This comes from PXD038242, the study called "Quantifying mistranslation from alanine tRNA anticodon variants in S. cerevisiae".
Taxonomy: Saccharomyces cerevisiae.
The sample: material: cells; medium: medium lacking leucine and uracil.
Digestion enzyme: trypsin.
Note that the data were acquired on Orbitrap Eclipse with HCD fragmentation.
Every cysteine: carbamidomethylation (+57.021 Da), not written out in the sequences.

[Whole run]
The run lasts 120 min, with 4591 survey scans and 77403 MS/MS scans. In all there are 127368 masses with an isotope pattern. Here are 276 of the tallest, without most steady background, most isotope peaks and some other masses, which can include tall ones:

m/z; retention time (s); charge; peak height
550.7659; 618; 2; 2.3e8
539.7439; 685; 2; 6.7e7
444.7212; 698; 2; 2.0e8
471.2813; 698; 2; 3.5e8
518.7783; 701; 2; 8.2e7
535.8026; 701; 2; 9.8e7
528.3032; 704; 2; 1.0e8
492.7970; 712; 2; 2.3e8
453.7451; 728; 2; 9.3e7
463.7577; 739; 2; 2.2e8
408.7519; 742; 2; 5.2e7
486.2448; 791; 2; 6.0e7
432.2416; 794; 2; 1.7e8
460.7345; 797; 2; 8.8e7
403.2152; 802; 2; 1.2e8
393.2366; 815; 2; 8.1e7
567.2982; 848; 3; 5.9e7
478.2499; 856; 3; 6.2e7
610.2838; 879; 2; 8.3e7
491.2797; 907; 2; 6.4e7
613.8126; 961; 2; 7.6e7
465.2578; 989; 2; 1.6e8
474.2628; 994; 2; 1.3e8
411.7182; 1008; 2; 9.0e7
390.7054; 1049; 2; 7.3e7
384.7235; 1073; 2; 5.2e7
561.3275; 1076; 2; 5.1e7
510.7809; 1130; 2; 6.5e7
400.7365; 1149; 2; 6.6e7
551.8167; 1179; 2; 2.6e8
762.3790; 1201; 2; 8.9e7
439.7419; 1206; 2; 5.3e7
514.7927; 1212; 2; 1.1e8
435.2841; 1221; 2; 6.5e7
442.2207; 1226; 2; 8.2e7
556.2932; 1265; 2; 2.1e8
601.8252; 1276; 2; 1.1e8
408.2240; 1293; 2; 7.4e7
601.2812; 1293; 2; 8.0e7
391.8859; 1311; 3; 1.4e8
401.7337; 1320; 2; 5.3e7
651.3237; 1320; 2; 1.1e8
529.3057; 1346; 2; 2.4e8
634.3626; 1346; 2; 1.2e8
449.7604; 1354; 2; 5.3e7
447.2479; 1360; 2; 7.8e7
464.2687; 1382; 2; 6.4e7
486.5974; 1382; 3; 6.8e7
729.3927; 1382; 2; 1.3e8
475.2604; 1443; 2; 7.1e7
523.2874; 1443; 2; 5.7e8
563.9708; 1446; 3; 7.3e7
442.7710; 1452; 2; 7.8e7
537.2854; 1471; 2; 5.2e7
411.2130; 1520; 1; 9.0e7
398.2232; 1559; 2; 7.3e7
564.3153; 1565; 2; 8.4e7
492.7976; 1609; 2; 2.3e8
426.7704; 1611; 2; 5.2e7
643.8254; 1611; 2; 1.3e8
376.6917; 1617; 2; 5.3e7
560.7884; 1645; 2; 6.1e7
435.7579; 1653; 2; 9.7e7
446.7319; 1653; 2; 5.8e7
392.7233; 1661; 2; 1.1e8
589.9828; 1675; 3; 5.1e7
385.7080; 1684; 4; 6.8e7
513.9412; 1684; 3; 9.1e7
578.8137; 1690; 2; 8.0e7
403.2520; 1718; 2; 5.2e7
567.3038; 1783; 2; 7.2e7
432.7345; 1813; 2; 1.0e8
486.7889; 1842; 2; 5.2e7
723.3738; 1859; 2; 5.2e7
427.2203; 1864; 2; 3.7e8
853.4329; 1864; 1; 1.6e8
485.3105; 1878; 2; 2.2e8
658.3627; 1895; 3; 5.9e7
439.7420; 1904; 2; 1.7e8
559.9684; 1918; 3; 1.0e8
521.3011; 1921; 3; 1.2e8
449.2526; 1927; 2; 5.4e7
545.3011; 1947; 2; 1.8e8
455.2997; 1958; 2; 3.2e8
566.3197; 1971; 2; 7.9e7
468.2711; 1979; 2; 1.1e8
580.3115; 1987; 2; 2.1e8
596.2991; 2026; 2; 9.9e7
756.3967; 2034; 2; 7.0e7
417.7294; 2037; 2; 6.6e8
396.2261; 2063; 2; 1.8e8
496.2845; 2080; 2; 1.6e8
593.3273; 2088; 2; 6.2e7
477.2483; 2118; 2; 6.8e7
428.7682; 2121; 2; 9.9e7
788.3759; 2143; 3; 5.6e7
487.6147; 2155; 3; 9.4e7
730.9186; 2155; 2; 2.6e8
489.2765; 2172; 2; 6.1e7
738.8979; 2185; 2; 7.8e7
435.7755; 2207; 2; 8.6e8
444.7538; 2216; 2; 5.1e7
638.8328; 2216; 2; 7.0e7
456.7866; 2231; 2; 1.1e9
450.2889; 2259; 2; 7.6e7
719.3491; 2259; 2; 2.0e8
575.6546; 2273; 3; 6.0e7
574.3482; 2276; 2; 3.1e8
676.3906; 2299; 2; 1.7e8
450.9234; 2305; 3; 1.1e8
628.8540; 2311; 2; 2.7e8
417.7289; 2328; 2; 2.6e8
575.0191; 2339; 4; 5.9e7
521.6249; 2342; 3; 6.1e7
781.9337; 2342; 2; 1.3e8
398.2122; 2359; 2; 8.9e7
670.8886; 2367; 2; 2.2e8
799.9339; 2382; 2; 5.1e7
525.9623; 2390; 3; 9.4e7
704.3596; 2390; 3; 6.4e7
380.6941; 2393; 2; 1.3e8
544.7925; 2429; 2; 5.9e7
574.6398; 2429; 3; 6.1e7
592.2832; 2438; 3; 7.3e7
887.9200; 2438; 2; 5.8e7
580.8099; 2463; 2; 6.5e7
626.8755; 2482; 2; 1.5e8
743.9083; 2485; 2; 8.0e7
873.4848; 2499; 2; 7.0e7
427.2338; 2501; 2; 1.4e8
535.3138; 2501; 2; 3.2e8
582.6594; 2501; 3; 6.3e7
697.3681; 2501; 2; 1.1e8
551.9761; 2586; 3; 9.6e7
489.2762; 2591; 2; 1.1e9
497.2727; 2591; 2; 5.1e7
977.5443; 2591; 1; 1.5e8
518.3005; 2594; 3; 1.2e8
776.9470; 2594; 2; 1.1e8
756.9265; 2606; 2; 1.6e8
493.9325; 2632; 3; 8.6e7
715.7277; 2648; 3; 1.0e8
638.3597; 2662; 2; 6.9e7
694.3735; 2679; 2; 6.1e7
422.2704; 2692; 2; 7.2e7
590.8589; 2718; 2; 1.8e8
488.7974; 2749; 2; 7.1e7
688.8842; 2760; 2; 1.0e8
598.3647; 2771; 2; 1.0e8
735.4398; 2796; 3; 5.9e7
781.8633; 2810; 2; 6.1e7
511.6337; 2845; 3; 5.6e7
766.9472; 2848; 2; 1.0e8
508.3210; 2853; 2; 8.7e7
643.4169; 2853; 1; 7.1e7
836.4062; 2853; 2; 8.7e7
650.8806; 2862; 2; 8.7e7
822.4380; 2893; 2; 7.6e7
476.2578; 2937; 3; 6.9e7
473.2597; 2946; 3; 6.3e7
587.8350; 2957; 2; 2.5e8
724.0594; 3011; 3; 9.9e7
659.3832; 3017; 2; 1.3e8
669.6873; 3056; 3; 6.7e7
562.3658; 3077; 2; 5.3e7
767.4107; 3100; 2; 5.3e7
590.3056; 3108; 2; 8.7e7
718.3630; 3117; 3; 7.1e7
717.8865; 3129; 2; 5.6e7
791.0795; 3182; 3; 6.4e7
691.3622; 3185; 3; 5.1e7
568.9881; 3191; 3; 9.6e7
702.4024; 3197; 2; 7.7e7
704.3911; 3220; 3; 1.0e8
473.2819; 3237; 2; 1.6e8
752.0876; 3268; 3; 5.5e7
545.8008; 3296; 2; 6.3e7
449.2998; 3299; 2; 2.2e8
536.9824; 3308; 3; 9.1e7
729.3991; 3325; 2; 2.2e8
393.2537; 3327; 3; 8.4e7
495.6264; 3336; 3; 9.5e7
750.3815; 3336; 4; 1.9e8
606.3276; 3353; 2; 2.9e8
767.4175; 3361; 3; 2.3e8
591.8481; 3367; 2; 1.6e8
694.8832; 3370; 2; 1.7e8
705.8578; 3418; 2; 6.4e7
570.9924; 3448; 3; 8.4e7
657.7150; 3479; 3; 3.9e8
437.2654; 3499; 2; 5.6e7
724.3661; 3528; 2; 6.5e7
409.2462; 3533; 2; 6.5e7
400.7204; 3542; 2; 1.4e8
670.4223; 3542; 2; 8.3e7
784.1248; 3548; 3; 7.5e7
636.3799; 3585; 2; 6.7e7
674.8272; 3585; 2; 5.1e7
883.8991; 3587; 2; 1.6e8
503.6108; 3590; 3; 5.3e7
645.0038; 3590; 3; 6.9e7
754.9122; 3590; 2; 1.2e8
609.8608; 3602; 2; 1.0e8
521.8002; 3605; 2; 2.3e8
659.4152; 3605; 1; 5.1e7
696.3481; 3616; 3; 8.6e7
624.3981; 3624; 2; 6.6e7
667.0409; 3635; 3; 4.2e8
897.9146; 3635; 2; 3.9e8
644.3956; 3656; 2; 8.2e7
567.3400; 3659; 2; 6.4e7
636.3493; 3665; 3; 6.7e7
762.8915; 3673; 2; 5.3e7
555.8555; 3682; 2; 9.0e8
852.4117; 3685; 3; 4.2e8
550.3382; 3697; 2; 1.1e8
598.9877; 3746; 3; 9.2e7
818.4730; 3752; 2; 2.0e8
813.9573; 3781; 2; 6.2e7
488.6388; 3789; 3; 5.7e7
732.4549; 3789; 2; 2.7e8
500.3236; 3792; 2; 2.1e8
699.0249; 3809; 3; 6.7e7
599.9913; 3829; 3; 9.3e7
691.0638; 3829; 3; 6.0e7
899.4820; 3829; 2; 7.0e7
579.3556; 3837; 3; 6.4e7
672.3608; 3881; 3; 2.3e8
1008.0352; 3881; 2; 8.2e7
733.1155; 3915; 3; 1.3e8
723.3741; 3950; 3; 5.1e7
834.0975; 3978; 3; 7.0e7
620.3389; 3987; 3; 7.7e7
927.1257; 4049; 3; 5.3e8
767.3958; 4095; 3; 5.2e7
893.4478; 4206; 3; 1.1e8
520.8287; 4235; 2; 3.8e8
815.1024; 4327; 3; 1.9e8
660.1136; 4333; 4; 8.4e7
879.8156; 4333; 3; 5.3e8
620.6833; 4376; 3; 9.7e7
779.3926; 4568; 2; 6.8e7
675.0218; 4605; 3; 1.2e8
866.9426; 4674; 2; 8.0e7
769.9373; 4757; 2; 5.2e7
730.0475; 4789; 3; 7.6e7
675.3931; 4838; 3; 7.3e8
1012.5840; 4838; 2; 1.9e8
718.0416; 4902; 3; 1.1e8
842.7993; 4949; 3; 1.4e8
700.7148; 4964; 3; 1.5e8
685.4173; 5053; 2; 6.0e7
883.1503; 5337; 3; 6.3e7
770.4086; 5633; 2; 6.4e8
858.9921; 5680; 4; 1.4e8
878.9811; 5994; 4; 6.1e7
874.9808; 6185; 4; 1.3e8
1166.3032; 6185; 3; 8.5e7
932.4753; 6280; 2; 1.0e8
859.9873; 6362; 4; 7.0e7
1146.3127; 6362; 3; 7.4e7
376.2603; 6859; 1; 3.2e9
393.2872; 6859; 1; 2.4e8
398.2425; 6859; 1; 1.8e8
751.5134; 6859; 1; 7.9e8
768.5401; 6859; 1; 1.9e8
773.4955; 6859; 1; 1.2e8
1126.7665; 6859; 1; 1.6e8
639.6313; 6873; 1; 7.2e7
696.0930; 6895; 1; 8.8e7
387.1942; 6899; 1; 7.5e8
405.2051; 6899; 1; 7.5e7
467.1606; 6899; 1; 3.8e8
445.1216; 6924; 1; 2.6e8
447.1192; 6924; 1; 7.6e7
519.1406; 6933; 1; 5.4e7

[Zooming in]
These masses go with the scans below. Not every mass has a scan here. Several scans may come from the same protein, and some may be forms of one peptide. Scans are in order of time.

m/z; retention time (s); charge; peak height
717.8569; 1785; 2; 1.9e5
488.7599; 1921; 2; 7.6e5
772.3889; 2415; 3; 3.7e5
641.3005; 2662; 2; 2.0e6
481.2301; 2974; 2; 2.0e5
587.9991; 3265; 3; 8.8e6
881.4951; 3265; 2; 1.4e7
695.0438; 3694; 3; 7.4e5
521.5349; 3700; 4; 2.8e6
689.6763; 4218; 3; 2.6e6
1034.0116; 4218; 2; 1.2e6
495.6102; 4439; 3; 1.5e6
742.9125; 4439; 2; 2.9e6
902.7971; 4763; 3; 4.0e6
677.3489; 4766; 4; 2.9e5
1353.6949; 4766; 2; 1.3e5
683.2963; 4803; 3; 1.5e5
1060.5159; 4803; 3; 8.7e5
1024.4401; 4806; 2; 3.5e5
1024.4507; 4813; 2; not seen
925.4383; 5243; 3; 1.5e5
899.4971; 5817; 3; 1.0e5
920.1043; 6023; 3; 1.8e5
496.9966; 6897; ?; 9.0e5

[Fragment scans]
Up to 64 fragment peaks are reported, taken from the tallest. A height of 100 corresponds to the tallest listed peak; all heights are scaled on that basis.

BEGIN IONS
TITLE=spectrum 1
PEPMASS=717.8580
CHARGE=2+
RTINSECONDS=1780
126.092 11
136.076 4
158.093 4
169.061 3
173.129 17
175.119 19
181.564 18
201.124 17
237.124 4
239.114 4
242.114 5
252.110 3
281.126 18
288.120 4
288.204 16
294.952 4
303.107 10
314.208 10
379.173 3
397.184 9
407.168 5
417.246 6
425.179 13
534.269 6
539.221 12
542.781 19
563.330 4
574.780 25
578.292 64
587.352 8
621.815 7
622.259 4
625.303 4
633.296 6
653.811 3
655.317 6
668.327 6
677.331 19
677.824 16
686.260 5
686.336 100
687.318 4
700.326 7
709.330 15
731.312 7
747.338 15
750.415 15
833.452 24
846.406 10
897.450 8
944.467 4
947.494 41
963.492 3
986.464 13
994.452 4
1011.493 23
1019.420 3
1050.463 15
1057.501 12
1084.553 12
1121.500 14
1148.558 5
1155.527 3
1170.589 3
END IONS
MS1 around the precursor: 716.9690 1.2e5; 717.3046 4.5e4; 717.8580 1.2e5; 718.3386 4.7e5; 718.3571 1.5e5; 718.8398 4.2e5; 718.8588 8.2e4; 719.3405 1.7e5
Candidates:
  SLLAGM[Oxidation]VNSQNER, 99%
From: Pentafunctional AROM polypeptide (ARO1, P08566)
Fragment ions:
- 175.119: y1
- 633.296: y5
- 747.338: y6
- 846.406: y7
- 1050.463: y9
- 1121.500: y10
- 201.124: b2
- 314.208: b3
- 158.093: y1-17
- 986.464: y9-64
- 1057.501: y10-64
- 1170.589: y11-64
- 173.129: a2

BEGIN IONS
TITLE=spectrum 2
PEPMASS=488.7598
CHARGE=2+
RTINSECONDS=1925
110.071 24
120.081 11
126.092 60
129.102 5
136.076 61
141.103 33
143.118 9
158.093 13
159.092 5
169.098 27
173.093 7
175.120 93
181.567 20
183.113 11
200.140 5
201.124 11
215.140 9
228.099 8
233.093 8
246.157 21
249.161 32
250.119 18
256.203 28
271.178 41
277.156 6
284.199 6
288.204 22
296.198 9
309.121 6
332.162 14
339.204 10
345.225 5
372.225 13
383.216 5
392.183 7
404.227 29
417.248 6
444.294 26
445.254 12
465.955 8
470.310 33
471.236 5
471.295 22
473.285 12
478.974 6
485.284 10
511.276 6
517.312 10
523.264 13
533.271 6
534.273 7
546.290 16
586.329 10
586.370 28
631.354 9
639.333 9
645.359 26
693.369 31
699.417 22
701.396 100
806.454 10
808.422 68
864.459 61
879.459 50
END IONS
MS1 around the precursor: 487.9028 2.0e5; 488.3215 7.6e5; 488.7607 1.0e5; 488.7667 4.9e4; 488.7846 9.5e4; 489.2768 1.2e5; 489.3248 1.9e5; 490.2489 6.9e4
Candidates:
  PAYVEEIR, 99%
From: Pentafunctional AROM polypeptide (ARO1, P08566)
Fragment ions:
- 175.120: y1
- 288.204: y2
- 417.248: y3
- 546.290: y4
- 645.359: y5
- 808.422: y6
- 879.459: y7
- 169.098: b2
- 332.162: b3
- 158.093: y1-17
- 271.178: y2-17
- 141.103: a2
- 392.183: int(YVE)
- 136.076: imm(Y)

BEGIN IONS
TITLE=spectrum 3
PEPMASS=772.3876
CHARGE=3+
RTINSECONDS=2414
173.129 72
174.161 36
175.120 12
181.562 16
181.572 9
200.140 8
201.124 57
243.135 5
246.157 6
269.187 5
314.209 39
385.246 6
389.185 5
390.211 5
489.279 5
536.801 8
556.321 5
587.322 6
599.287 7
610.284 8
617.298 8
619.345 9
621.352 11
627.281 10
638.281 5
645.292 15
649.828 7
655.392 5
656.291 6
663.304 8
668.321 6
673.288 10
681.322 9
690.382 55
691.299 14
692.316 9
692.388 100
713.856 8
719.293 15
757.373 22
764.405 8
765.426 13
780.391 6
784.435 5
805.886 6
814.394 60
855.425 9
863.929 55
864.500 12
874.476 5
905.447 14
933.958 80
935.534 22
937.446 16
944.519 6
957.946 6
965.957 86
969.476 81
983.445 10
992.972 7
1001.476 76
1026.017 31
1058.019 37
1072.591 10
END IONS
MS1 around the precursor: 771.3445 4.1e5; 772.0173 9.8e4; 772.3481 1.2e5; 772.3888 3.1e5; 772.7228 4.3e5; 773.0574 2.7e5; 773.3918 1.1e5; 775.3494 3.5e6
Against scan 1, this peptide measures about 880.44 Da heavier. The peaks in common include scan 1's b2, b3 and y1.
Candidates:
  SLLAGM[Oxidation]VNSQNERDEVANPVR, 99%
From: Pentafunctional AROM polypeptide (ARO1, P08566)
Fragment ions:
- 175.120: y1
- 556.321: y5
- 655.392: y6
- 784.435: y7
- 649.828: y11(2+)
- 713.856: y12(2+)
- 757.373: y13(2+)
- 814.394: y14(2+)
- 863.929: y15(2+)
- 937.446: y16(2+)
- 965.957: y17(2+)
- 1001.476: y18(2+)
- 1058.019: y19(2+)
- 201.124: b2
- 314.209: b3
- 385.246: b4
- 805.886: y14-17(2+)
- 905.447: y16-64(2+)
- 933.958: y17-64(2+)
- 969.476: y18-64(2+)
- 992.972: y18-17(2+)
- 1026.017: y19-64(2+)
- 173.129: a2
- 389.185: int(LAGM[Oxidation])

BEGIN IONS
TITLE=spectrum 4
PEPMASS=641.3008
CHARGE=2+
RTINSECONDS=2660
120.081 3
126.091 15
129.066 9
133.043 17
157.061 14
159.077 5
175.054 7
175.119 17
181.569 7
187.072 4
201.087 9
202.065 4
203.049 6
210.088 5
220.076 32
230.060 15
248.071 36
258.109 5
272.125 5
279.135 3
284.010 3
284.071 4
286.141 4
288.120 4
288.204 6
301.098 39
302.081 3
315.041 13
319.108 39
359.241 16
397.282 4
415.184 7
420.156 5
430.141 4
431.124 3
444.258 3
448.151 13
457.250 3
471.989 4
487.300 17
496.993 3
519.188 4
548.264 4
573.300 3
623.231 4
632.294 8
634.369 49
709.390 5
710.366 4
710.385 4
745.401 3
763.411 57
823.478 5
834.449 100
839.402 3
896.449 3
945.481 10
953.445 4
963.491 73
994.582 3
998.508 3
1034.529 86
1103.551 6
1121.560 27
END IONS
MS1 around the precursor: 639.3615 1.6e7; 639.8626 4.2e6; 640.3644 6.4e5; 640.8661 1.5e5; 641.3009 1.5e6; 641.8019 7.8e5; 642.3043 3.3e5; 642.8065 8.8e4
Candidates:
  CSAEAEFQALR, 99%
From: Pentafunctional AROM polypeptide (ARO1, P08566)
Fragment ions:
- 175.119: y1
- 288.204: y2
- 359.241: y3
- 487.300: y4
- 634.369: y5
- 763.411: y6
- 834.449: y7
- 963.491: y8
- 1034.529: y9
- 1121.560: y10
- 248.071: b2
- 319.108: b3
- 448.151: b4
- 519.188: b5
- 745.401: y6-18
- 945.481: y8-18
- 1103.551: y10-18
- 230.060: b2-18
- 301.098: b3-18
- 430.141: b4-18
- 133.043: a1
- 220.076: a2
- 420.156: a4
- 632.294: parent-18(2+)
- 159.077: int(SA)
- 201.087: int(AE)
- 272.125: int(AEA)
- 288.120: int(SAE)
- 120.081: imm(F)

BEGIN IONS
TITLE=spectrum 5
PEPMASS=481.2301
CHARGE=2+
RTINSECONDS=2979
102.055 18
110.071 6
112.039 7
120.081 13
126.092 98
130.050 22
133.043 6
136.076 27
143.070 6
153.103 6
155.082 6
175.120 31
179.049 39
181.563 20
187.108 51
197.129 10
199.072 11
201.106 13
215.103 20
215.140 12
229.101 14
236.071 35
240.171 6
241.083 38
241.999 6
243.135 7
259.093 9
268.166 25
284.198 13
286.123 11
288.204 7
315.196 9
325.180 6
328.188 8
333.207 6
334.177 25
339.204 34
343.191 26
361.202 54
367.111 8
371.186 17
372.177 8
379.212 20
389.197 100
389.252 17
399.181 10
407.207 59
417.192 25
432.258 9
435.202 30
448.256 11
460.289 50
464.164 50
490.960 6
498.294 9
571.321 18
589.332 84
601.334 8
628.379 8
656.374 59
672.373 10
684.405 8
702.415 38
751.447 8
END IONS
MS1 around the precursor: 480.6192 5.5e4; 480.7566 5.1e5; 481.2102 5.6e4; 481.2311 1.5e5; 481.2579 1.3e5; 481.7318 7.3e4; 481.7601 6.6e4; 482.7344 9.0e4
Candidates:
  DVLK[Acetyl]PMGC, 90%
From: Pentafunctional AROM polypeptide (ARO1, P08566)
Fragment ions:
- 179.049: y1
- 236.071: y2
- 367.111: y3
- 464.164: y4
- 215.103: b2
- 328.188: b3
- 498.294: b4
- 187.108: a2
- 126.092: imm(K(ac)-17)
- 133.043: imm(C(cam))

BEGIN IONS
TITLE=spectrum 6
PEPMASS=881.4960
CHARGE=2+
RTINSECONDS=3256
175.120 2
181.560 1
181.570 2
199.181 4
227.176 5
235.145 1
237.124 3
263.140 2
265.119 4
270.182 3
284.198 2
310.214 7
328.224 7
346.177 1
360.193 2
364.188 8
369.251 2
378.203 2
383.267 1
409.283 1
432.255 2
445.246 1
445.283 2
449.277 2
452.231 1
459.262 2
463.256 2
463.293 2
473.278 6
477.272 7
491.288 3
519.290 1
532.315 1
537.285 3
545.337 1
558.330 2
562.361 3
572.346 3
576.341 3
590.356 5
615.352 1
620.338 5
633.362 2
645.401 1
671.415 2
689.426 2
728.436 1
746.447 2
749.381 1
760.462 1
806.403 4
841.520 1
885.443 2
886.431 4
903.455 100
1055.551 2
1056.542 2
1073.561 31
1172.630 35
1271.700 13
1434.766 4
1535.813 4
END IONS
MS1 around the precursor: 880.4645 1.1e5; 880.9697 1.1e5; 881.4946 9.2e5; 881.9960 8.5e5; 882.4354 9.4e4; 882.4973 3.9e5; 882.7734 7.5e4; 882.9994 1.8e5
Candidates:
  LLTYVVK[Acetyl]PGETSK[Acetyl]SR, 90%
From: Pentafunctional AROM polypeptide (ARO1, P08566)
Fragment ions:
- 175.120: y1
- 432.255: y3
- 519.290: y4
- 620.338: y5
- 749.381: y6
- 806.403: y7
- 903.455: y8
- 452.231: y8(2+)
- 1073.561: y9
- 537.285: y9(2+)
- 1172.630: y10
- 1271.700: y11
- 1434.766: y12
- 1535.813: y13
- 227.176: b2
- 328.224: b3
- 491.288: b4
- 590.356: b5
- 689.426: b6
- 885.443: y8-18
- 886.431: y8-17
- 1055.551: y9-18
- 1056.542: y9-17
- 310.214: b3-18
- 473.278: b4-18
- 572.346: b5-18
- 671.415: b6-18
- 841.520: b7-18
- 199.181: a2
- 463.293: a4
- 562.361: a5
- 235.145: int(YV-28)
- 237.124: int(TY-28)
- 263.140: int(YV)
- 265.119: int(TY)
- 270.182: int(VK[Acetyl])
- 346.177: int(TYV-18)
- 360.193: int(LTY-18)
- 364.188: int(TYV)
- 369.251: int(VVK[Acetyl])
- 378.203: int(LTY)
- 463.256: int(TYVV)
- 477.272: int(LTYV)
- 532.315: int(YVVK[Acetyl])

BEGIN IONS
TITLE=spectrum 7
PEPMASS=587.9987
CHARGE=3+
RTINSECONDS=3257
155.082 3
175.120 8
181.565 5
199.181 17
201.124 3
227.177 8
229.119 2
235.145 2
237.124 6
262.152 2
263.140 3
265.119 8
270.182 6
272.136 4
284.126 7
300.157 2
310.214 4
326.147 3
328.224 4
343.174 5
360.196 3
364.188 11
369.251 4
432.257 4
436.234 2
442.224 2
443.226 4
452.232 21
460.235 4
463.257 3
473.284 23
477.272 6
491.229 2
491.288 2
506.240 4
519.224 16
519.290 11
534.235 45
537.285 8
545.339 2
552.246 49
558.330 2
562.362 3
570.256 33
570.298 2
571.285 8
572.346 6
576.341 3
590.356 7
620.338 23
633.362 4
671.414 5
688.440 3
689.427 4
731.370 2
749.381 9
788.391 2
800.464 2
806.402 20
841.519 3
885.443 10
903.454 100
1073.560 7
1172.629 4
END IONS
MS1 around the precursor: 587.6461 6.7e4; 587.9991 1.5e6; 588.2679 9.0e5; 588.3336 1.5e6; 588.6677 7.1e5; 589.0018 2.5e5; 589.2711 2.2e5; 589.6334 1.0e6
Same neutral mass as scan 6, at another charge and at about the same time. Recurring here: scan 6's y5, y6, y7, y8, y8(2+), y9, y9(2+) and y10.
Candidates:
  LLTYVVK[Acetyl]PGETSK[Acetyl]SR, 90%
From: Pentafunctional AROM polypeptide (ARO1, P08566)
Fragment ions:
- 175.120: y1
- 262.152: y2
- 432.257: y3
- 519.290: y4
- 620.338: y5
- 749.381: y6
- 806.402: y7
- 903.454: y8
- 452.232: y8(2+)
- 1073.560: y9
- 537.285: y9(2+)
- 1172.629: y10
- 227.177: b2
- 328.224: b3
- 491.288: b4
- 590.356: b5
- 689.427: b6
- 731.370: y6-18
- 788.391: y7-18
- 885.443: y8-18
- 443.226: y8-18(2+)
- 310.214: b3-18
- 572.346: b5-18
- 671.414: b6-18
- 841.519: b7-18
- 199.181: a2
- 562.362: a5
- 155.082: int(PG)
- 235.145: int(YV-28)
- 237.124: int(TY-28)
- 263.140: int(YV)
- 265.119: int(TY)
- 270.182: int(VK[Acetyl])
- 284.126: int(PGE)
- 364.188: int(TYV)
- 369.251: int(VVK[Acetyl])
- 463.257: int(TYVV)
- 477.272: int(LTYV)

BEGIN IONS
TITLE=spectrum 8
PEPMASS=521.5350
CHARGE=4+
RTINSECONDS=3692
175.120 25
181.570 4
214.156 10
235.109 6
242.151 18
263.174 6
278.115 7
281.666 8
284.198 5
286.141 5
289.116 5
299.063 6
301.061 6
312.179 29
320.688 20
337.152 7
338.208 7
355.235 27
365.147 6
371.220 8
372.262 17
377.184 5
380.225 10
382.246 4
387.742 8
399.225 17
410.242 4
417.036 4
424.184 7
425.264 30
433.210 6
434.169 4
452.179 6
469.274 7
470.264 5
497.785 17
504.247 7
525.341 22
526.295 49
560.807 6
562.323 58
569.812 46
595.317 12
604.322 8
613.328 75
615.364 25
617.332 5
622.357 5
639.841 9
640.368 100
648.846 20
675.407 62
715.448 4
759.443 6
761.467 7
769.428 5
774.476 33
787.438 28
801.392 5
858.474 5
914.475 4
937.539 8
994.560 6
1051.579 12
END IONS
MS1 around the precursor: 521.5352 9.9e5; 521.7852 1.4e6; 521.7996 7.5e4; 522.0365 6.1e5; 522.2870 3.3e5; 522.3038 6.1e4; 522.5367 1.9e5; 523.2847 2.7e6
Candidates:
  [Acetyl]-KALK[Acetyl]DFASSGGYVLHLHR, 40%
  K[Acetyl]ALK[Acetyl]DFASSGGYVLHLHR, 20%
The site of the modification is ambiguous.
From: Pentafunctional AROM polypeptide (ARO1, P08566), if the peptide is right
Fragment ions, taking the likeliest candidate:
- 175.120: y1
- 312.179: y2
- 425.264: y3
- 562.323: y4
- 281.666: y4(2+)
- 675.407: y5
- 338.208: y5(2+)
- 774.476: y6
- 387.742: y6(2+)
- 937.539: y7
- 469.274: y7(2+)
- 994.560: y8
- 497.785: y8(2+)
- 1051.579: y9
- 526.295: y9(2+)
- 569.812: y10(2+)
- 613.328: y11(2+)
- 648.846: y12(2+)
- 242.151: b2
- 355.235: b3
- 525.341: b4
- 263.174: b4(2+)
- 640.368: b5
- 320.688: b5(2+)
- 787.438: b6
- 858.474: b7
- 560.807: y10-18(2+)
- 604.322: y11-18(2+)
- 639.841: y12-18(2+)
- 622.357: b5-18
- 769.428: b6-18
- 214.156: a2
- 759.443: a6
- 278.115: int(GGY)
- 284.198: int(LK[Acetyl])
- 286.141: int(K[Acetyl]D)
- 289.116: int(SSGG)
- 365.147: int(SGGY)
- 377.184: int(GGYV)
- 399.225: int(LK[Acetyl]D)
- 433.210: int(K[Acetyl]DF)
- 470.264: int(ALK[Acetyl]D)
- 504.247: int(K[Acetyl]DFA)

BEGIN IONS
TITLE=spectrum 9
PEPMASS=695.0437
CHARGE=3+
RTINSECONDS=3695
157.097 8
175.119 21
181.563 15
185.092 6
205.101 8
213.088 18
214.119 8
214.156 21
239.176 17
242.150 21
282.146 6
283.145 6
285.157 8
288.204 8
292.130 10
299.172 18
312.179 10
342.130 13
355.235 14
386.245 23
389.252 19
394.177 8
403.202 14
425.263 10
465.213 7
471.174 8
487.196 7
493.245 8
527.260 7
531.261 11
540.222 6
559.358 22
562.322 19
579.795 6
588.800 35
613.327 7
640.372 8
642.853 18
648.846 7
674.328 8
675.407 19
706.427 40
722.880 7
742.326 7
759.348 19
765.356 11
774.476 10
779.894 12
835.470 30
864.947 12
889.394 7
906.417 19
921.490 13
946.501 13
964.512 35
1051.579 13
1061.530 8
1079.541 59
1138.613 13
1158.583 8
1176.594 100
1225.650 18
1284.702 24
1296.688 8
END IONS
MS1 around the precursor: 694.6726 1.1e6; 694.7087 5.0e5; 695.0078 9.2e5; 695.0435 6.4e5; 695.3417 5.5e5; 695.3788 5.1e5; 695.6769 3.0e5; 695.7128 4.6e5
Candidates:
  K[Acetyl]ALK[Acetyl]DFASSGGYVLHLHR, 90%
From: Pentafunctional AROM polypeptide (ARO1, P08566)
Fragment ions:
- 175.119: y1
- 312.179: y2
- 425.263: y3
- 562.322: y4
- 675.407: y5
- 774.476: y6
- 1051.579: y9
- 1138.613: y10
- 1225.650: y11
- 613.327: y11(2+)
- 1296.688: y12
- 648.846: y12(2+)
- 779.894: y14(2+)
- 864.947: y15(2+)
- 921.490: y16(2+)
- 242.150: b2
- 355.235: b3
- 640.372: b5
- 214.156: a2

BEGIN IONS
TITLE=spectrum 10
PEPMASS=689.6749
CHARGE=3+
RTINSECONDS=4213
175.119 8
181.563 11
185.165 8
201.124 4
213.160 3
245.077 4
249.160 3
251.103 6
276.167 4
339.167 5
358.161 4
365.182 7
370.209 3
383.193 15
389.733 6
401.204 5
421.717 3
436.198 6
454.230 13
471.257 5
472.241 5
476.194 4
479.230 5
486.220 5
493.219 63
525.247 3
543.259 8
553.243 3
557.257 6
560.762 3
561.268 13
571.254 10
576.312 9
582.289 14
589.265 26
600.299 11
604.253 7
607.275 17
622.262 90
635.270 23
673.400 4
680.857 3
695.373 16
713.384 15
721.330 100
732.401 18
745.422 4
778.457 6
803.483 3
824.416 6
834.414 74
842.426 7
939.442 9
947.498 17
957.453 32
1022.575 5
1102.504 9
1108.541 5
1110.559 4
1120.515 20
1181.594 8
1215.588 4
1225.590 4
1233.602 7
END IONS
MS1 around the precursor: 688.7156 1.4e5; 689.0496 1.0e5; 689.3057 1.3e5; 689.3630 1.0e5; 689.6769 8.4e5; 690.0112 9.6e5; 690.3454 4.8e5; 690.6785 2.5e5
Candidates:
  ETK[Acetyl]AQLEDYLLVEGCTR, 50%
  [Acetyl]-ETKAQLEDYLLVEGCTR, 50%
The site of the modification is ambiguous.
From: Pentafunctional AROM polypeptide (ARO1, P08566)
Fragment ions, taking the likeliest candidate:
- 175.119: y1
- 276.167: y2
- 436.198: y3
- 493.219: y4
- 622.262: y5
- 721.330: y6
- 834.414: y7
- 947.498: y8
- 1110.559: y9
- 1225.590: y10
- 401.204: b3
- 472.241: b4
- 600.299: b5
- 713.384: b6
- 842.426: b7
- 421.717: b7(2+)
- 957.453: b8
- 479.230: b8(2+)
- 1120.515: b9
- 560.762: b9(2+)
- 1233.602: b10
- 476.194: y4-17
- 604.253: y5-18
- 383.193: b3-18
- 454.230: b4-18
- 582.289: b5-18
- 695.373: b6-18
- 824.416: b7-18
- 939.442: b8-18
- 1102.504: b9-18
- 1215.588: b10-18
- 185.165: int(LV-28)
- 213.160: int(LV)
- 245.077: int(ED)
- 358.161: int(LED)
- 370.209: int(K[Acetyl]AQ)
- 471.257: int(TK[Acetyl]AQ)
- 486.220: int(QLED)

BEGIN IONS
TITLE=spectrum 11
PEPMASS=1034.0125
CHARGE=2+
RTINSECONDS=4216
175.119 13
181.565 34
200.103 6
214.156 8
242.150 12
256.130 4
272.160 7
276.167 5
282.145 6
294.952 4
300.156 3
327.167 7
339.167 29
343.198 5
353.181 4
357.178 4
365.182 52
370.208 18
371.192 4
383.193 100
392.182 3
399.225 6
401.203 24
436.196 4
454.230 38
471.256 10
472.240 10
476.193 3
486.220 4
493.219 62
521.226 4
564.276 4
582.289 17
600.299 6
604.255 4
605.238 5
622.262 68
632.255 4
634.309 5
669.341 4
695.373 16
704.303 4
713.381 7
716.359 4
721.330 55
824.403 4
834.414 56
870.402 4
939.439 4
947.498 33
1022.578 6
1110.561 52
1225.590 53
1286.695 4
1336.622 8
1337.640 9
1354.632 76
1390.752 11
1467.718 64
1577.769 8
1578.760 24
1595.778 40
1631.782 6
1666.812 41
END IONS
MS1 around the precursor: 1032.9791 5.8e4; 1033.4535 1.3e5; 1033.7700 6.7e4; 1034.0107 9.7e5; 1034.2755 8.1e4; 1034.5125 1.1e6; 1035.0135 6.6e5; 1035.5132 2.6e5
Candidates:
  ETK[Acetyl]AQLEDYLLVEGCTR, 98%
From: Pentafunctional AROM polypeptide (ARO1, P08566)
Fragment ions:
- 175.119: y1
- 276.167: y2
- 436.196: y3
- 493.219: y4
- 622.262: y5
- 721.330: y6
- 834.414: y7
- 947.498: y8
- 1110.561: y9
- 1225.590: y10
- 1354.632: y11
- 1467.718: y12
- 1595.778: y13
- 1666.812: y14
- 401.203: b3
- 472.240: b4
- 600.299: b5
- 713.381: b6
- 476.193: y4-17
- 604.255: y5-18
- 605.238: y5-17
- 704.303: y6-17
- 1336.622: y11-18
- 1577.769: y13-18
- 1578.760: y13-17
- 383.193: b3-18
- 454.230: b4-18
- 582.289: b5-18
- 695.373: b6-18
- 939.439: b8-18
- 200.103: int(AQ)
- 214.156: int(K[Acetyl]A-28)
- 242.150: int(K[Acetyl]A)
- 272.160: int(TK[Acetyl])
- 343.198: int(TK[Acetyl]A)
- 353.181: int(QLE-18)
- 370.208: int(K[Acetyl]AQ)
- 371.192: int(QLE)
- 392.182: int(DYL)
- 399.225: int(LVEG)
- 471.256: int(TK[Acetyl]AQ)
- 486.220: int(QLED)
- 521.226: int(LEDY)

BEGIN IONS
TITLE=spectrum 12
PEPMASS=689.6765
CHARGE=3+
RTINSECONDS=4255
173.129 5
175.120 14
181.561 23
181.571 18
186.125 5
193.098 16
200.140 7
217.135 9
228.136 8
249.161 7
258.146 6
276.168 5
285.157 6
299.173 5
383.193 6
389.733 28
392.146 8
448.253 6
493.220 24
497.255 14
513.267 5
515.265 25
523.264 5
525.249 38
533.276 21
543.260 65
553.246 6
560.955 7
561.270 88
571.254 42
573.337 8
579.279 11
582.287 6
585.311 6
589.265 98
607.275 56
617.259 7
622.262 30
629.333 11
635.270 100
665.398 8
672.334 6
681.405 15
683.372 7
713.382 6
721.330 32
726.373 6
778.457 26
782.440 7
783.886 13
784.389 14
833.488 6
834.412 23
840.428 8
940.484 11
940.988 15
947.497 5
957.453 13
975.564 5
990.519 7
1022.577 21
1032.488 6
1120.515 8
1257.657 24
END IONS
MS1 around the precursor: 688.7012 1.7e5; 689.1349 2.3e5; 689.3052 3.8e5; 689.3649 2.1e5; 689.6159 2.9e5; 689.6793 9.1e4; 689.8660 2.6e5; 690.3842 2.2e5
The same neutral mass as scan 11, in a different charge state. The peaks in common include scan 11's b6, y1, y2, y4, y5, y6, y7 and y8.
Candidates:
  ETK[Acetyl]AQLEDYLLVEGCTR, 90%
  [Acetyl]-ETKAQLEDYLLVEGCTR, 5%
The site of the modification is ambiguous.
From: Pentafunctional AROM polypeptide (ARO1, P08566)
Fragment ions, taking the likeliest candidate:
- 175.120: y1
- 276.168: y2
- 493.220: y4
- 622.262: y5
- 721.330: y6
- 834.412: y7
- 947.497: y8
- 713.382: b6
- 957.453: b8
- 1120.515: b9
- 383.193: b3-18
- 582.287: b5-18

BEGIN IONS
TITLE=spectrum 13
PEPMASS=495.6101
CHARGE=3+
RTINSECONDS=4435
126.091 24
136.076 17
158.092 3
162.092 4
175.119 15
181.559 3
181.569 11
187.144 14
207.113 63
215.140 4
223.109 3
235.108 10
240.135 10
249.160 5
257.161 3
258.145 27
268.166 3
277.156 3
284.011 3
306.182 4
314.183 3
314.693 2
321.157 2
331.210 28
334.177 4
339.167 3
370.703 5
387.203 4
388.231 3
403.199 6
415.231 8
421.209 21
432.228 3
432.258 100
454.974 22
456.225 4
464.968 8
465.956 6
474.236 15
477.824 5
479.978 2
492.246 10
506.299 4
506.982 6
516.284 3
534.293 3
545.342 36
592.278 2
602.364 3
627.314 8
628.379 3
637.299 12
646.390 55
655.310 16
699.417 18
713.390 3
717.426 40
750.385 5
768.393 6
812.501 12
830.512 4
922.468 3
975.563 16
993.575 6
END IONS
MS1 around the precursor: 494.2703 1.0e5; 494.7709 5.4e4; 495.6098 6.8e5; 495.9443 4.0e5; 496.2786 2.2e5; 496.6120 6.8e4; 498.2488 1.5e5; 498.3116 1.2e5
Candidates:
  SFSK[Acetyl]YIATITGVR, 98%
From: Pentafunctional AROM polypeptide (ARO1, P08566)
Fragment ions:
- 175.119: y1
- 331.210: y3
- 432.258: y4
- 545.342: y5
- 646.390: y6
- 717.426: y7
- 830.512: y8
- 993.575: y9
- 235.108: b2
- 492.246: b4
- 655.310: b5
- 768.393: b6
- 158.092: y1-17
- 257.161: y2-17
- 314.183: y3-17
- 415.231: y4-17
- 628.379: y6-18
- 314.693: y6-18(2+)
- 699.417: y7-18
- 812.501: y8-18
- 975.563: y9-18
- 474.236: b4-18
- 637.299: b5-18
- 750.385: b6-18
- 922.468: b8-18
- 207.113: a2
- 627.314: a5
- 187.144: int(TI-28)
- 215.140: int(TI)
- 240.135: int(SK[Acetyl]-18)
- 249.160: int(YI-28)
- 258.145: int(SK[Acetyl])
- 277.156: int(YI)
- 306.182: int(K[Acetyl]Y-28)
- 334.177: int(K[Acetyl]Y)
- 403.199: int(SK[Acetyl]Y-18)
- 421.209: int(SK[Acetyl]Y)
- 534.293: int(SK[Acetyl]YI)
- 126.091: imm(K(ac)-17)
- 136.076: imm(Y)

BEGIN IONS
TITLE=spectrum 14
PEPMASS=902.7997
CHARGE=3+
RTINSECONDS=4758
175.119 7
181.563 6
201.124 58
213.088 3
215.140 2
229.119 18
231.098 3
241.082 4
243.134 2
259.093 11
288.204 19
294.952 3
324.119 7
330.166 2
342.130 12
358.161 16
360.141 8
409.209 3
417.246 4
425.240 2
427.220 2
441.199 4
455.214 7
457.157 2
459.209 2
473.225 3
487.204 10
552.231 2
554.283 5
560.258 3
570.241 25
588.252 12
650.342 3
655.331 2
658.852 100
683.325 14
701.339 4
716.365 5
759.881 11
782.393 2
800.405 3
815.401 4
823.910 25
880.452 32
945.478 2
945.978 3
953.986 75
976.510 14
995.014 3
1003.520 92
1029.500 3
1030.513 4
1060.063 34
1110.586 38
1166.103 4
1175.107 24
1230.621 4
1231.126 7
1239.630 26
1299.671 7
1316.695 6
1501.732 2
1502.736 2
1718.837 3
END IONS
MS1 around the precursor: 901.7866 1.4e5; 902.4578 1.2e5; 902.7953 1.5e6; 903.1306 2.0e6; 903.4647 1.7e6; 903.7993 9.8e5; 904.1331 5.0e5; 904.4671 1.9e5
Compared with scan 2, this peptide measures about 1729.87 Da heavier. Shared peaks include that scan's y1, y2 and y3.
Candidates:
  DIEETIVFLQSDPSRPAYVEEIR, 99%
From: Pentafunctional AROM polypeptide (ARO1, P08566)
Fragment ions:
- 175.119: y1
- 288.204: y2
- 417.246: y3
- 976.510: y8
- 1316.695: y11
- 658.852: y11(2+)
- 716.365: y12(2+)
- 759.881: y13(2+)
- 823.910: y14(2+)
- 880.452: y15(2+)
- 953.986: y16(2+)
- 1003.520: y17(2+)
- 1060.063: y18(2+)
- 1110.586: y19(2+)
- 1175.107: y20(2+)
- 1239.630: y21(2+)
- 229.119: b2
- 358.161: b3
- 487.204: b4
- 588.252: b5
- 701.339: b6
- 800.405: b7
- 1299.671: y11-17
- 650.342: y11-17(2+)
- 1501.732: y13-17
- 815.401: y14-17(2+)
- 945.478: y16-17(2+)
- 995.014: y17-17(2+)
- 1166.103: y20-18(2+)
- 1230.621: y21-18(2+)
- 1231.126: y21-17(2+)
- 570.241: b5-18
- 683.325: b6-18
- 782.393: b7-18
- 201.124: a2
- 330.166: a3
- 459.209: a4
- 560.258: a5
- 213.088: int(DP)
- 215.140: int(TI)
- 231.098: int(ET)
- 241.082: int(EE-18)
- 243.134: int(IE)
- 259.093: int(EE)
- 342.130: int(EET-18)
- 360.141: int(EET)
- 473.225: int(IEET)
- 945.978: y16-17(2+) isotope
- 1502.736: y13-17 isotope

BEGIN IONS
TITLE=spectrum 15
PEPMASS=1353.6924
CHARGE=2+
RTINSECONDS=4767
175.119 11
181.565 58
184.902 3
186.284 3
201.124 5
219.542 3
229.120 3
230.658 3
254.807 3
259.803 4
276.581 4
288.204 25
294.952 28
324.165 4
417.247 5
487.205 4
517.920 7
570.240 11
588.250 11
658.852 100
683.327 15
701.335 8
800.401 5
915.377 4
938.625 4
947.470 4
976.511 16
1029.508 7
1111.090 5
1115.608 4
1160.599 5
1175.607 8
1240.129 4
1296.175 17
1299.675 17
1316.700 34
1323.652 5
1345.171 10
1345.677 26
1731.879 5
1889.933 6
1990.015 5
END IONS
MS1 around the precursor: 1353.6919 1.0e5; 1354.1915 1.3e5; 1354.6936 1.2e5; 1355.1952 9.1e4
The same neutral mass as scan 14, in a different charge state and at about the same time. Recurring here: that scan's b6, b7, y1, y2, y3, y8, y11 and y11(2+).
Candidates:
  DIEETIVFLQSDPSRPAYVEEIR, 99%
From: Pentafunctional AROM polypeptide (ARO1, P08566)
Fragment ions:
- 175.119: y1
- 288.204: y2
- 417.247: y3
- 976.511: y8
- 1316.700: y11
- 658.852: y11(2+)
- 1296.175: y22(2+)
- 229.120: b2
- 487.205: b4
- 588.250: b5
- 701.335: b6
- 800.401: b7
- 947.470: b8
- 1299.675: y11-17
- 1889.933: y16-17
- 570.240: b5-18
- 683.327: b6-18
- 201.124: a2
- 1345.171: parent-17(2+)
- 1345.677: parent-17(2+) isotope

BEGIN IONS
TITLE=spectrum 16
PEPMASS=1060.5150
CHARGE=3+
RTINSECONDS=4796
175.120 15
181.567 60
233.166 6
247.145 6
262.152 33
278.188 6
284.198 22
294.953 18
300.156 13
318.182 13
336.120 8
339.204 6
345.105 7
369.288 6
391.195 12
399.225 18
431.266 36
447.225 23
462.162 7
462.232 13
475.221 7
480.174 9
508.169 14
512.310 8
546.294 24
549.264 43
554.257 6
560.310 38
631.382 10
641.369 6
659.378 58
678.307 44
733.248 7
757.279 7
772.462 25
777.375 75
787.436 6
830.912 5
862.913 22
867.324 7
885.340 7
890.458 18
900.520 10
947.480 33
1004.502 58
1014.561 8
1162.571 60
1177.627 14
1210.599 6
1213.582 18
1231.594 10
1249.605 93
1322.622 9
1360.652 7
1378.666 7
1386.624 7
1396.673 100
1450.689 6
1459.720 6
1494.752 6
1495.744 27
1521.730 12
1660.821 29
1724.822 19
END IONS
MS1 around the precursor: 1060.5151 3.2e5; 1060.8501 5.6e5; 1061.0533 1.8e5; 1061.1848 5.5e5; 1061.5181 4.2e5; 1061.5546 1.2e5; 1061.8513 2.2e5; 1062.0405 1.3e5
Candidates:
  IFK[Acetyl]EVIQNYGDDGYVFSTGGGIVESAESR, 98%
From: Pentafunctional AROM polypeptide (ARO1, P08566)
Fragment ions:
- 175.120: y1
- 262.152: y2
- 391.195: y3
- 462.232: y4
- 549.264: y5
- 678.307: y6
- 777.375: y7
- 890.458: y8
- 947.480: y9
- 1004.502: y10
- 1162.571: y12
- 1249.605: y13
- 1396.673: y14
- 1495.744: y15
- 431.266: b3
- 560.310: b4
- 659.378: b5
- 772.462: b6
- 900.520: b7
- 1014.561: b8
- 1177.627: b9
- 1521.730: b13
- 1231.594: y13-18
- 1378.666: y14-18
- 641.369: b5-18
- 1450.689: b27-18(2+)
- 233.166: a2
- 631.382: a5
- 247.145: int(VF)
- 300.156: int(K[Acetyl]E)
- 318.182: int(FK[Acetyl])
- 336.120: int(YGD)
- 345.105: int(GDDG)
- 399.225: int(K[Acetyl]EV)
- 447.225: int(FK[Acetyl]E)
- 512.310: int(K[Acetyl]EVI)
- 546.294: int(FK[Acetyl]EV)

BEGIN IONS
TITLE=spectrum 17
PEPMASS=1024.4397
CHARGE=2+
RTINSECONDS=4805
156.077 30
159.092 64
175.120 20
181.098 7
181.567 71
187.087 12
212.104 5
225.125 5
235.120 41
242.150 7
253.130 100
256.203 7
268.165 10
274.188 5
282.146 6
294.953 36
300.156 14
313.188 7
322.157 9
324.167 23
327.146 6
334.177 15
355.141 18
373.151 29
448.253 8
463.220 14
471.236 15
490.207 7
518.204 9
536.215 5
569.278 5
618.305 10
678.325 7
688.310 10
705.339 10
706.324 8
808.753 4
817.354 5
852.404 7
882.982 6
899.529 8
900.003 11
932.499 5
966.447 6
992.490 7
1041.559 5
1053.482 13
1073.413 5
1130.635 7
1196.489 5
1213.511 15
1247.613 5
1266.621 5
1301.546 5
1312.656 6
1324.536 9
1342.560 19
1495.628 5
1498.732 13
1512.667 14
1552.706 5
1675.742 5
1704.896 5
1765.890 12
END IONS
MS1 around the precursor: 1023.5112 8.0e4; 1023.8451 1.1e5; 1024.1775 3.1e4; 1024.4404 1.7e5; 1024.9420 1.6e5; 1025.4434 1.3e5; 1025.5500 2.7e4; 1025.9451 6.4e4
Candidates:
  EGWYK[Acetyl]ECSNFSFFAPH, 99%
From: Pentafunctional AROM polypeptide (ARO1, P08566)
Fragment ions:
- 156.077: y1
- 253.130: y2
- 324.167: y3
- 471.236: y4
- 618.305: y5
- 705.339: y6
- 852.404: y7
- 966.447: y8
- 1053.482: y9
- 1213.511: y10
- 1342.560: y11
- 1512.667: y12
- 373.151: b3
- 536.215: b4
- 706.324: b5
- 235.120: y2-18
- 1324.536: y11-18
- 1495.628: y12-17
- 355.141: b3-18
- 518.204: b4-18
- 688.310: b5-18
- 817.354: b6-18
- 678.325: a5
- 282.146: int(K[Acetyl]E-18)
- 300.156: int(K[Acetyl]E)
- 334.177: int(YK[Acetyl])
- 463.220: int(YK[Acetyl]E)
- 159.092: imm(W)

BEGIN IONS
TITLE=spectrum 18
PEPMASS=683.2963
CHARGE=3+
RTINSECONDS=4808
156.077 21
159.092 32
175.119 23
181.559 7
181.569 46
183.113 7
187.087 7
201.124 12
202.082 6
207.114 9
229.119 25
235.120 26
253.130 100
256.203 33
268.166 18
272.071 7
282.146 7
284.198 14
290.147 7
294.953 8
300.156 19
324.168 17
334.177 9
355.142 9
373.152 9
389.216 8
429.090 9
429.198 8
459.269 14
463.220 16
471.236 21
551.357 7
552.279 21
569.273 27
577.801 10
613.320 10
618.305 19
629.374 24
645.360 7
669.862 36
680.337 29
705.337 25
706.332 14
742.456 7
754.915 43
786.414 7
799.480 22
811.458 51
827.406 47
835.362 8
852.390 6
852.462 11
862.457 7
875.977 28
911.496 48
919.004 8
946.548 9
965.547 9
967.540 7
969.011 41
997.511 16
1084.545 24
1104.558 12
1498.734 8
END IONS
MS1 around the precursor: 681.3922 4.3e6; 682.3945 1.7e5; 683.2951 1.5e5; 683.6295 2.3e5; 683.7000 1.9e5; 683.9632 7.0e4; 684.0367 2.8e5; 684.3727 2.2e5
The same neutral mass as scan 17, in a different charge state and at about the same time. Recurring here: scan 17's b3, y1, y2, y3, y4, y5 and y6.
Candidates:
  EGWYK[Acetyl]ECSNFSFFAPH, 99%
From: Pentafunctional AROM polypeptide (ARO1, P08566)
Fragment ions:
- 156.077: y1
- 253.130: y2
- 324.168: y3
- 471.236: y4
- 618.305: y5
- 705.337: y6
- 373.152: b3
- 835.362: b6
- 235.120: y2-18
- 355.142: b3-18
- 463.220: int(YK[Acetyl]E)
- 159.092: imm(W)

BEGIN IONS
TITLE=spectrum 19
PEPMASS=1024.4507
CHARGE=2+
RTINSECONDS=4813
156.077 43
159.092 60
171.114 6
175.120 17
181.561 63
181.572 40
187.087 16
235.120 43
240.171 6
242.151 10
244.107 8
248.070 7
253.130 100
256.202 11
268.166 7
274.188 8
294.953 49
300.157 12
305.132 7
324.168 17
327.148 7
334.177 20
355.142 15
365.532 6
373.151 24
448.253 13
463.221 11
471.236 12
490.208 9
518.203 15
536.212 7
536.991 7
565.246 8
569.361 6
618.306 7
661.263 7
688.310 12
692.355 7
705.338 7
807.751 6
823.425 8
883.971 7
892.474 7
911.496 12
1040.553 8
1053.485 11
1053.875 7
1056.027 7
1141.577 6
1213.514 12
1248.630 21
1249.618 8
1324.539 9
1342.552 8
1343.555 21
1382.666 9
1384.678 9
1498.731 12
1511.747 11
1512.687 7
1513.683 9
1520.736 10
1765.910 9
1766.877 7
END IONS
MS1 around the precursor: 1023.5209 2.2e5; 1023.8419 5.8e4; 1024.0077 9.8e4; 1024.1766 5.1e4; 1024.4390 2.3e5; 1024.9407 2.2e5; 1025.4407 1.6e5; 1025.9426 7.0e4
The same neutral mass as scan 18, in a different charge state and at about the same time. The peaks in common include scan 18's b3, y1, y2, y3, y4, y5 and y6.
Candidates:
  EGWYK[Acetyl]ECSNFSFFAPH, 90%
From: Pentafunctional AROM polypeptide (ARO1, P08566)
Fragment ions:
- 156.077: y1
- 253.130: y2
- 324.168: y3
- 471.236: y4
- 618.306: y5
- 705.338: y6
- 1053.485: y9
- 1213.514: y10
- 1342.552: y11
- 373.151: b3
- 536.212: b4
- 235.120: y2-18
- 1324.539: y11-18
- 355.142: b3-18
- 518.203: b4-18
- 688.310: b5-18
- 463.221: int(YK[Acetyl]E)
- 159.092: imm(W)

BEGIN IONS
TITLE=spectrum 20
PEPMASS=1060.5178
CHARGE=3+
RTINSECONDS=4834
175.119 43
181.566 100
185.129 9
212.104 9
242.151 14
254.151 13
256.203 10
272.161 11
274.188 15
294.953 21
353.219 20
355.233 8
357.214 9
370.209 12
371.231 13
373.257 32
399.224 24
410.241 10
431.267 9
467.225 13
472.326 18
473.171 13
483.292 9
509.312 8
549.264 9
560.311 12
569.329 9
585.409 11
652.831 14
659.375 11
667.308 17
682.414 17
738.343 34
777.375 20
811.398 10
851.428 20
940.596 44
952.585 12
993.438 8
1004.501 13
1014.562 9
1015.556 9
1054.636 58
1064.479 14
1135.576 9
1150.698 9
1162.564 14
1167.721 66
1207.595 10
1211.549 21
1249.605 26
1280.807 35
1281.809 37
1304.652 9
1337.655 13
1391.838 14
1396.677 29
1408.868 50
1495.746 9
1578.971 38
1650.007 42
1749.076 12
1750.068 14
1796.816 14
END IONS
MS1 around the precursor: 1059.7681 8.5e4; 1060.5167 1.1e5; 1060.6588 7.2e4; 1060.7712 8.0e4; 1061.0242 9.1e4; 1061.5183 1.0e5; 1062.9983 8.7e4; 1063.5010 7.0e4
Same precursor as scan 16. The peaks in common include that scan's y1, y5, y7, y10, y12, y13, y14 and y15.
Candidates:
  IFK[Acetyl]EVIQNYGDDGYVFSTGGGIVESAESR, 50%
  [Acetyl]-IFKEVIQNYGDDGYVFSTGGGIVESAESR, 40%
The site of the modification is ambiguous.
From: Pentafunctional AROM polypeptide (ARO1, P08566)
Fragment ions, taking the likeliest candidate:
- 175.119: y1
- 549.264: y5
- 777.375: y7
- 1004.501: y10
- 1162.564: y12
- 1249.605: y13
- 1396.677: y14
- 1495.746: y15
- 431.267: b3
- 560.311: b4
- 659.375: b5
- 1014.562: b8
- 993.438: y20-17(2+)

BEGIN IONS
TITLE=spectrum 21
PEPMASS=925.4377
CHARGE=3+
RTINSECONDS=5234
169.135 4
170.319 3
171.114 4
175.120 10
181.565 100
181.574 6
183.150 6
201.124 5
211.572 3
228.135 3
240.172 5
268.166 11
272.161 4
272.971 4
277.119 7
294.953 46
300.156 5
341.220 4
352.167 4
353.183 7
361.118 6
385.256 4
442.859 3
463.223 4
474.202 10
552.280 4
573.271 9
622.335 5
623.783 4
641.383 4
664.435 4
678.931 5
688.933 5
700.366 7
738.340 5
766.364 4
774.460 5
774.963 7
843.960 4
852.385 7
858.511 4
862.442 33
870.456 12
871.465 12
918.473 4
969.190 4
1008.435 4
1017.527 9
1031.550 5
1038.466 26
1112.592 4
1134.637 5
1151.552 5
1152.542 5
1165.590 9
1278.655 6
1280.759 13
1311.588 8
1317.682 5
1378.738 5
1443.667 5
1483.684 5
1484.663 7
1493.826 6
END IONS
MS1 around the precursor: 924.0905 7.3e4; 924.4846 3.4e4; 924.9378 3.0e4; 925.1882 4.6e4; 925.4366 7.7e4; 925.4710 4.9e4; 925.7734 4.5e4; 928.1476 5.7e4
Candidates:
  EFIN[Deamidated]GM[Oxidation]AEVIK[Acetyl]TACIWNADEFTR, 90%
From: Pentafunctional AROM polypeptide (ARO1, P08566)
Fragment ions:
- 175.120: y1
- 552.280: y4
- 738.340: y6
- 852.385: y7
- 1038.466: y8
- 1151.552: y9
- 1311.588: y10
- 1483.684: y12
- 277.119: b2
- 1008.435: b9

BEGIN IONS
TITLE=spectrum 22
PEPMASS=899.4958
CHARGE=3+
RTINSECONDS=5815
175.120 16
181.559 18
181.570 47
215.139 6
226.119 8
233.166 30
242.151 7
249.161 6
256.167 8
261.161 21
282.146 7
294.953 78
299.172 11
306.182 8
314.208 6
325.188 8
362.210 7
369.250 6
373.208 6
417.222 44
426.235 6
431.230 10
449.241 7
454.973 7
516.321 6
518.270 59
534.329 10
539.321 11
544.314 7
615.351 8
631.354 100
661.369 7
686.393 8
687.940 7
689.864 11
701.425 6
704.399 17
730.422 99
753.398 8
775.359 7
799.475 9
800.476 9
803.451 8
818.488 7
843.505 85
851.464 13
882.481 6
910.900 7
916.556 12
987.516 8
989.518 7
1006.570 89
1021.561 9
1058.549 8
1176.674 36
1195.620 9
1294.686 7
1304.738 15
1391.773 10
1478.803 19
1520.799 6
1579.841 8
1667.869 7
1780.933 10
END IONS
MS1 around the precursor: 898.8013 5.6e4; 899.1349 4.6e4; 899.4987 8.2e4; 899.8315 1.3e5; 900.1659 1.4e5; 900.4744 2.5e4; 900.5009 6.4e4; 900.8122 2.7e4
Candidates:
  FLTSLAALVNSTSSQK[Acetyl]YIVLTGNAR, 99%
From: Pentafunctional AROM polypeptide (ARO1, P08566)
Fragment ions:
- 175.120: y1
- 417.222: y4
- 518.270: y5
- 631.354: y6
- 730.422: y7
- 843.505: y8
- 1006.570: y9
- 1176.674: y10
- 1304.738: y11
- 1391.773: y12
- 1478.803: y13
- 1579.841: y14
- 1780.933: y16
- 261.161: b2
- 362.210: b3
- 449.241: b4
- 704.399: b7
- 916.556: b9
- 1520.799: b15
- 431.230: b4-18
- 544.314: b5-18
- 615.351: b6-18
- 686.393: b7-18
- 799.475: b8-18
- 233.166: a2
- 215.139: int(LT)
- 256.167: int(LAA)
- 299.172: int(QK[Acetyl])
- 314.208: int(VLT)
- 369.250: int(LAAL)
- 373.208: int(TSLA)

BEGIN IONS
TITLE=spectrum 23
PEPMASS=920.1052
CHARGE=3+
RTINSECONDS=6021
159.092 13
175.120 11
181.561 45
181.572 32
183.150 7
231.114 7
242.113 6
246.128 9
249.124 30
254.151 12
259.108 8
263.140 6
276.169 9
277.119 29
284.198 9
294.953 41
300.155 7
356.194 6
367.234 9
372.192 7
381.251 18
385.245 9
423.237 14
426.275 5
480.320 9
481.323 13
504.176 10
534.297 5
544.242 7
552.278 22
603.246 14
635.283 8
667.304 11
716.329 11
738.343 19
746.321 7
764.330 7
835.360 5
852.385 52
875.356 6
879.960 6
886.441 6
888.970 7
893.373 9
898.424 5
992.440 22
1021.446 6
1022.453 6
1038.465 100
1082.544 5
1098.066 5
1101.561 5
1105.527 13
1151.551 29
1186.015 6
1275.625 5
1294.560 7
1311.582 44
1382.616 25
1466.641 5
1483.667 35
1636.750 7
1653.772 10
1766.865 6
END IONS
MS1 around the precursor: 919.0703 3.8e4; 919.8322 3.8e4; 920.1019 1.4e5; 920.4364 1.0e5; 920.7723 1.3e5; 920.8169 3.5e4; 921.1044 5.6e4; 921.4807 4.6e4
Against scan 21, the neutral mass is about 16.00 Da lighter. Recurring here: scan 21's y1, y4, y6, y7, y8, y9, y10 and y12. Moved by the same mass: that scan's b9 to 992.440.
Candidates:
  EFIN[Deamidated]GMAEVIK[Acetyl]TACIWNADEFTR, 90%
From: Pentafunctional AROM polypeptide (ARO1, P08566)
Fragment ions:
- 175.120: y1
- 276.169: y2
- 423.237: y3
- 552.278: y4
- 667.304: y5
- 738.343: y6
- 852.385: y7
- 1038.465: y8
- 1151.551: y9
- 1311.582: y10
- 1382.616: y11
- 1483.667: y12
- 1653.772: y13
- 1766.865: y14
- 277.119: b2
- 764.330: b7
- 893.373: b8
- 992.440: b9
- 1105.527: b10
- 1275.625: b11
- 835.360: y7-17
- 1021.446: y8-17
- 1294.560: y10-17
- 1466.641: y12-17
- 1636.750: y13-17
- 259.108: b2-18
- 372.192: b3-18
- 544.242: b5-18
- 746.321: b7-18
- 875.356: b8-18
- 249.124: a2
- 284.198: int(IK[Acetyl])
- 300.155: int(AEV)
- 367.234: int(IK[Acetyl]T-18)
- 385.245: int(IK[Acetyl]T)
- 159.092: imm(W)
- 1022.453: y8-17 isotope

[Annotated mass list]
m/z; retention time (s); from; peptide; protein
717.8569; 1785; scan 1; SLLAGM[Oxidation]VNSQNER; ARO1
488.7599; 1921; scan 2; PAYVEEIR; ARO1
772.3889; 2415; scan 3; SLLAGM[Oxidation]VNSQNERDEVANPVR; ARO1
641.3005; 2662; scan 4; CSAEAEFQALR; ARO1
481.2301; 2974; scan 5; DVLK[Acetyl]PMGC; ARO1
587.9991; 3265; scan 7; LLTYVVK[Acetyl]PGETSK[Acetyl]SR; ARO1
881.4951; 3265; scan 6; LLTYVVK[Acetyl]PGETSK[Acetyl]SR; ARO1
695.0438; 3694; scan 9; K[Acetyl]ALK[Acetyl]DFASSGGYVLHLHR; ARO1
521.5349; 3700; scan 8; [Acetyl]-KALK[Acetyl]DFASSGGYVLHLHR (only a guess); ARO1, if the peptide is right
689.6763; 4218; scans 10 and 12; ETK[Acetyl]AQLEDYLLVEGCTR (site uncertain); ARO1
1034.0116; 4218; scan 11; ETK[Acetyl]AQLEDYLLVEGCTR; ARO1
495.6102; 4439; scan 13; SFSK[Acetyl]YIATITGVR; ARO1
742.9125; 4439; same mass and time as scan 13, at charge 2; SFSK[Acetyl]YIATITGVR; ARO1
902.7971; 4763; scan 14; DIEETIVFLQSDPSRPAYVEEIR; ARO1
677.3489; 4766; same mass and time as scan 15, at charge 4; DIEETIVFLQSDPSRPAYVEEIR; ARO1
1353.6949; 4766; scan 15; DIEETIVFLQSDPSRPAYVEEIR; ARO1
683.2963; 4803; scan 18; EGWYK[Acetyl]ECSNFSFFAPH; ARO1
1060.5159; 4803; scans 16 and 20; IFK[Acetyl]EVIQNYGDDGYVFSTGGGIVESAESR; ARO1
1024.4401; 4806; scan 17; EGWYK[Acetyl]ECSNFSFFAPH; ARO1
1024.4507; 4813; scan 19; EGWYK[Acetyl]ECSNFSFFAPH; ARO1
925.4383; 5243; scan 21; EFIN[Deamidated]GM[Oxidation]AEVIK[Acetyl]TACIWNADEFTR; ARO1
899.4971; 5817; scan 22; FLTSLAALVNSTSSQK[Acetyl]YIVLTGNAR; ARO1
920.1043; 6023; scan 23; EFIN[Deamidated]GMAEVIK[Acetyl]TACIWNADEFTR; ARO1
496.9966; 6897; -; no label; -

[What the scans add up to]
- Scans 1, 2, 3, 4, 5, 6, 7, 9, 10, 11, 12, 13, 14, 15, 16, 17, 18, 19, 20, 21, 22 and 23: 14 peptides of Pentafunctional AROM polypeptide (ARO1, P08566). These scans cover residues 69-100, 182-204, 505-529, 692-699, 827-847, 951-1020, 1027-1053 and 1055-1067 of its 1588 residues. Scan 8 may belong here too.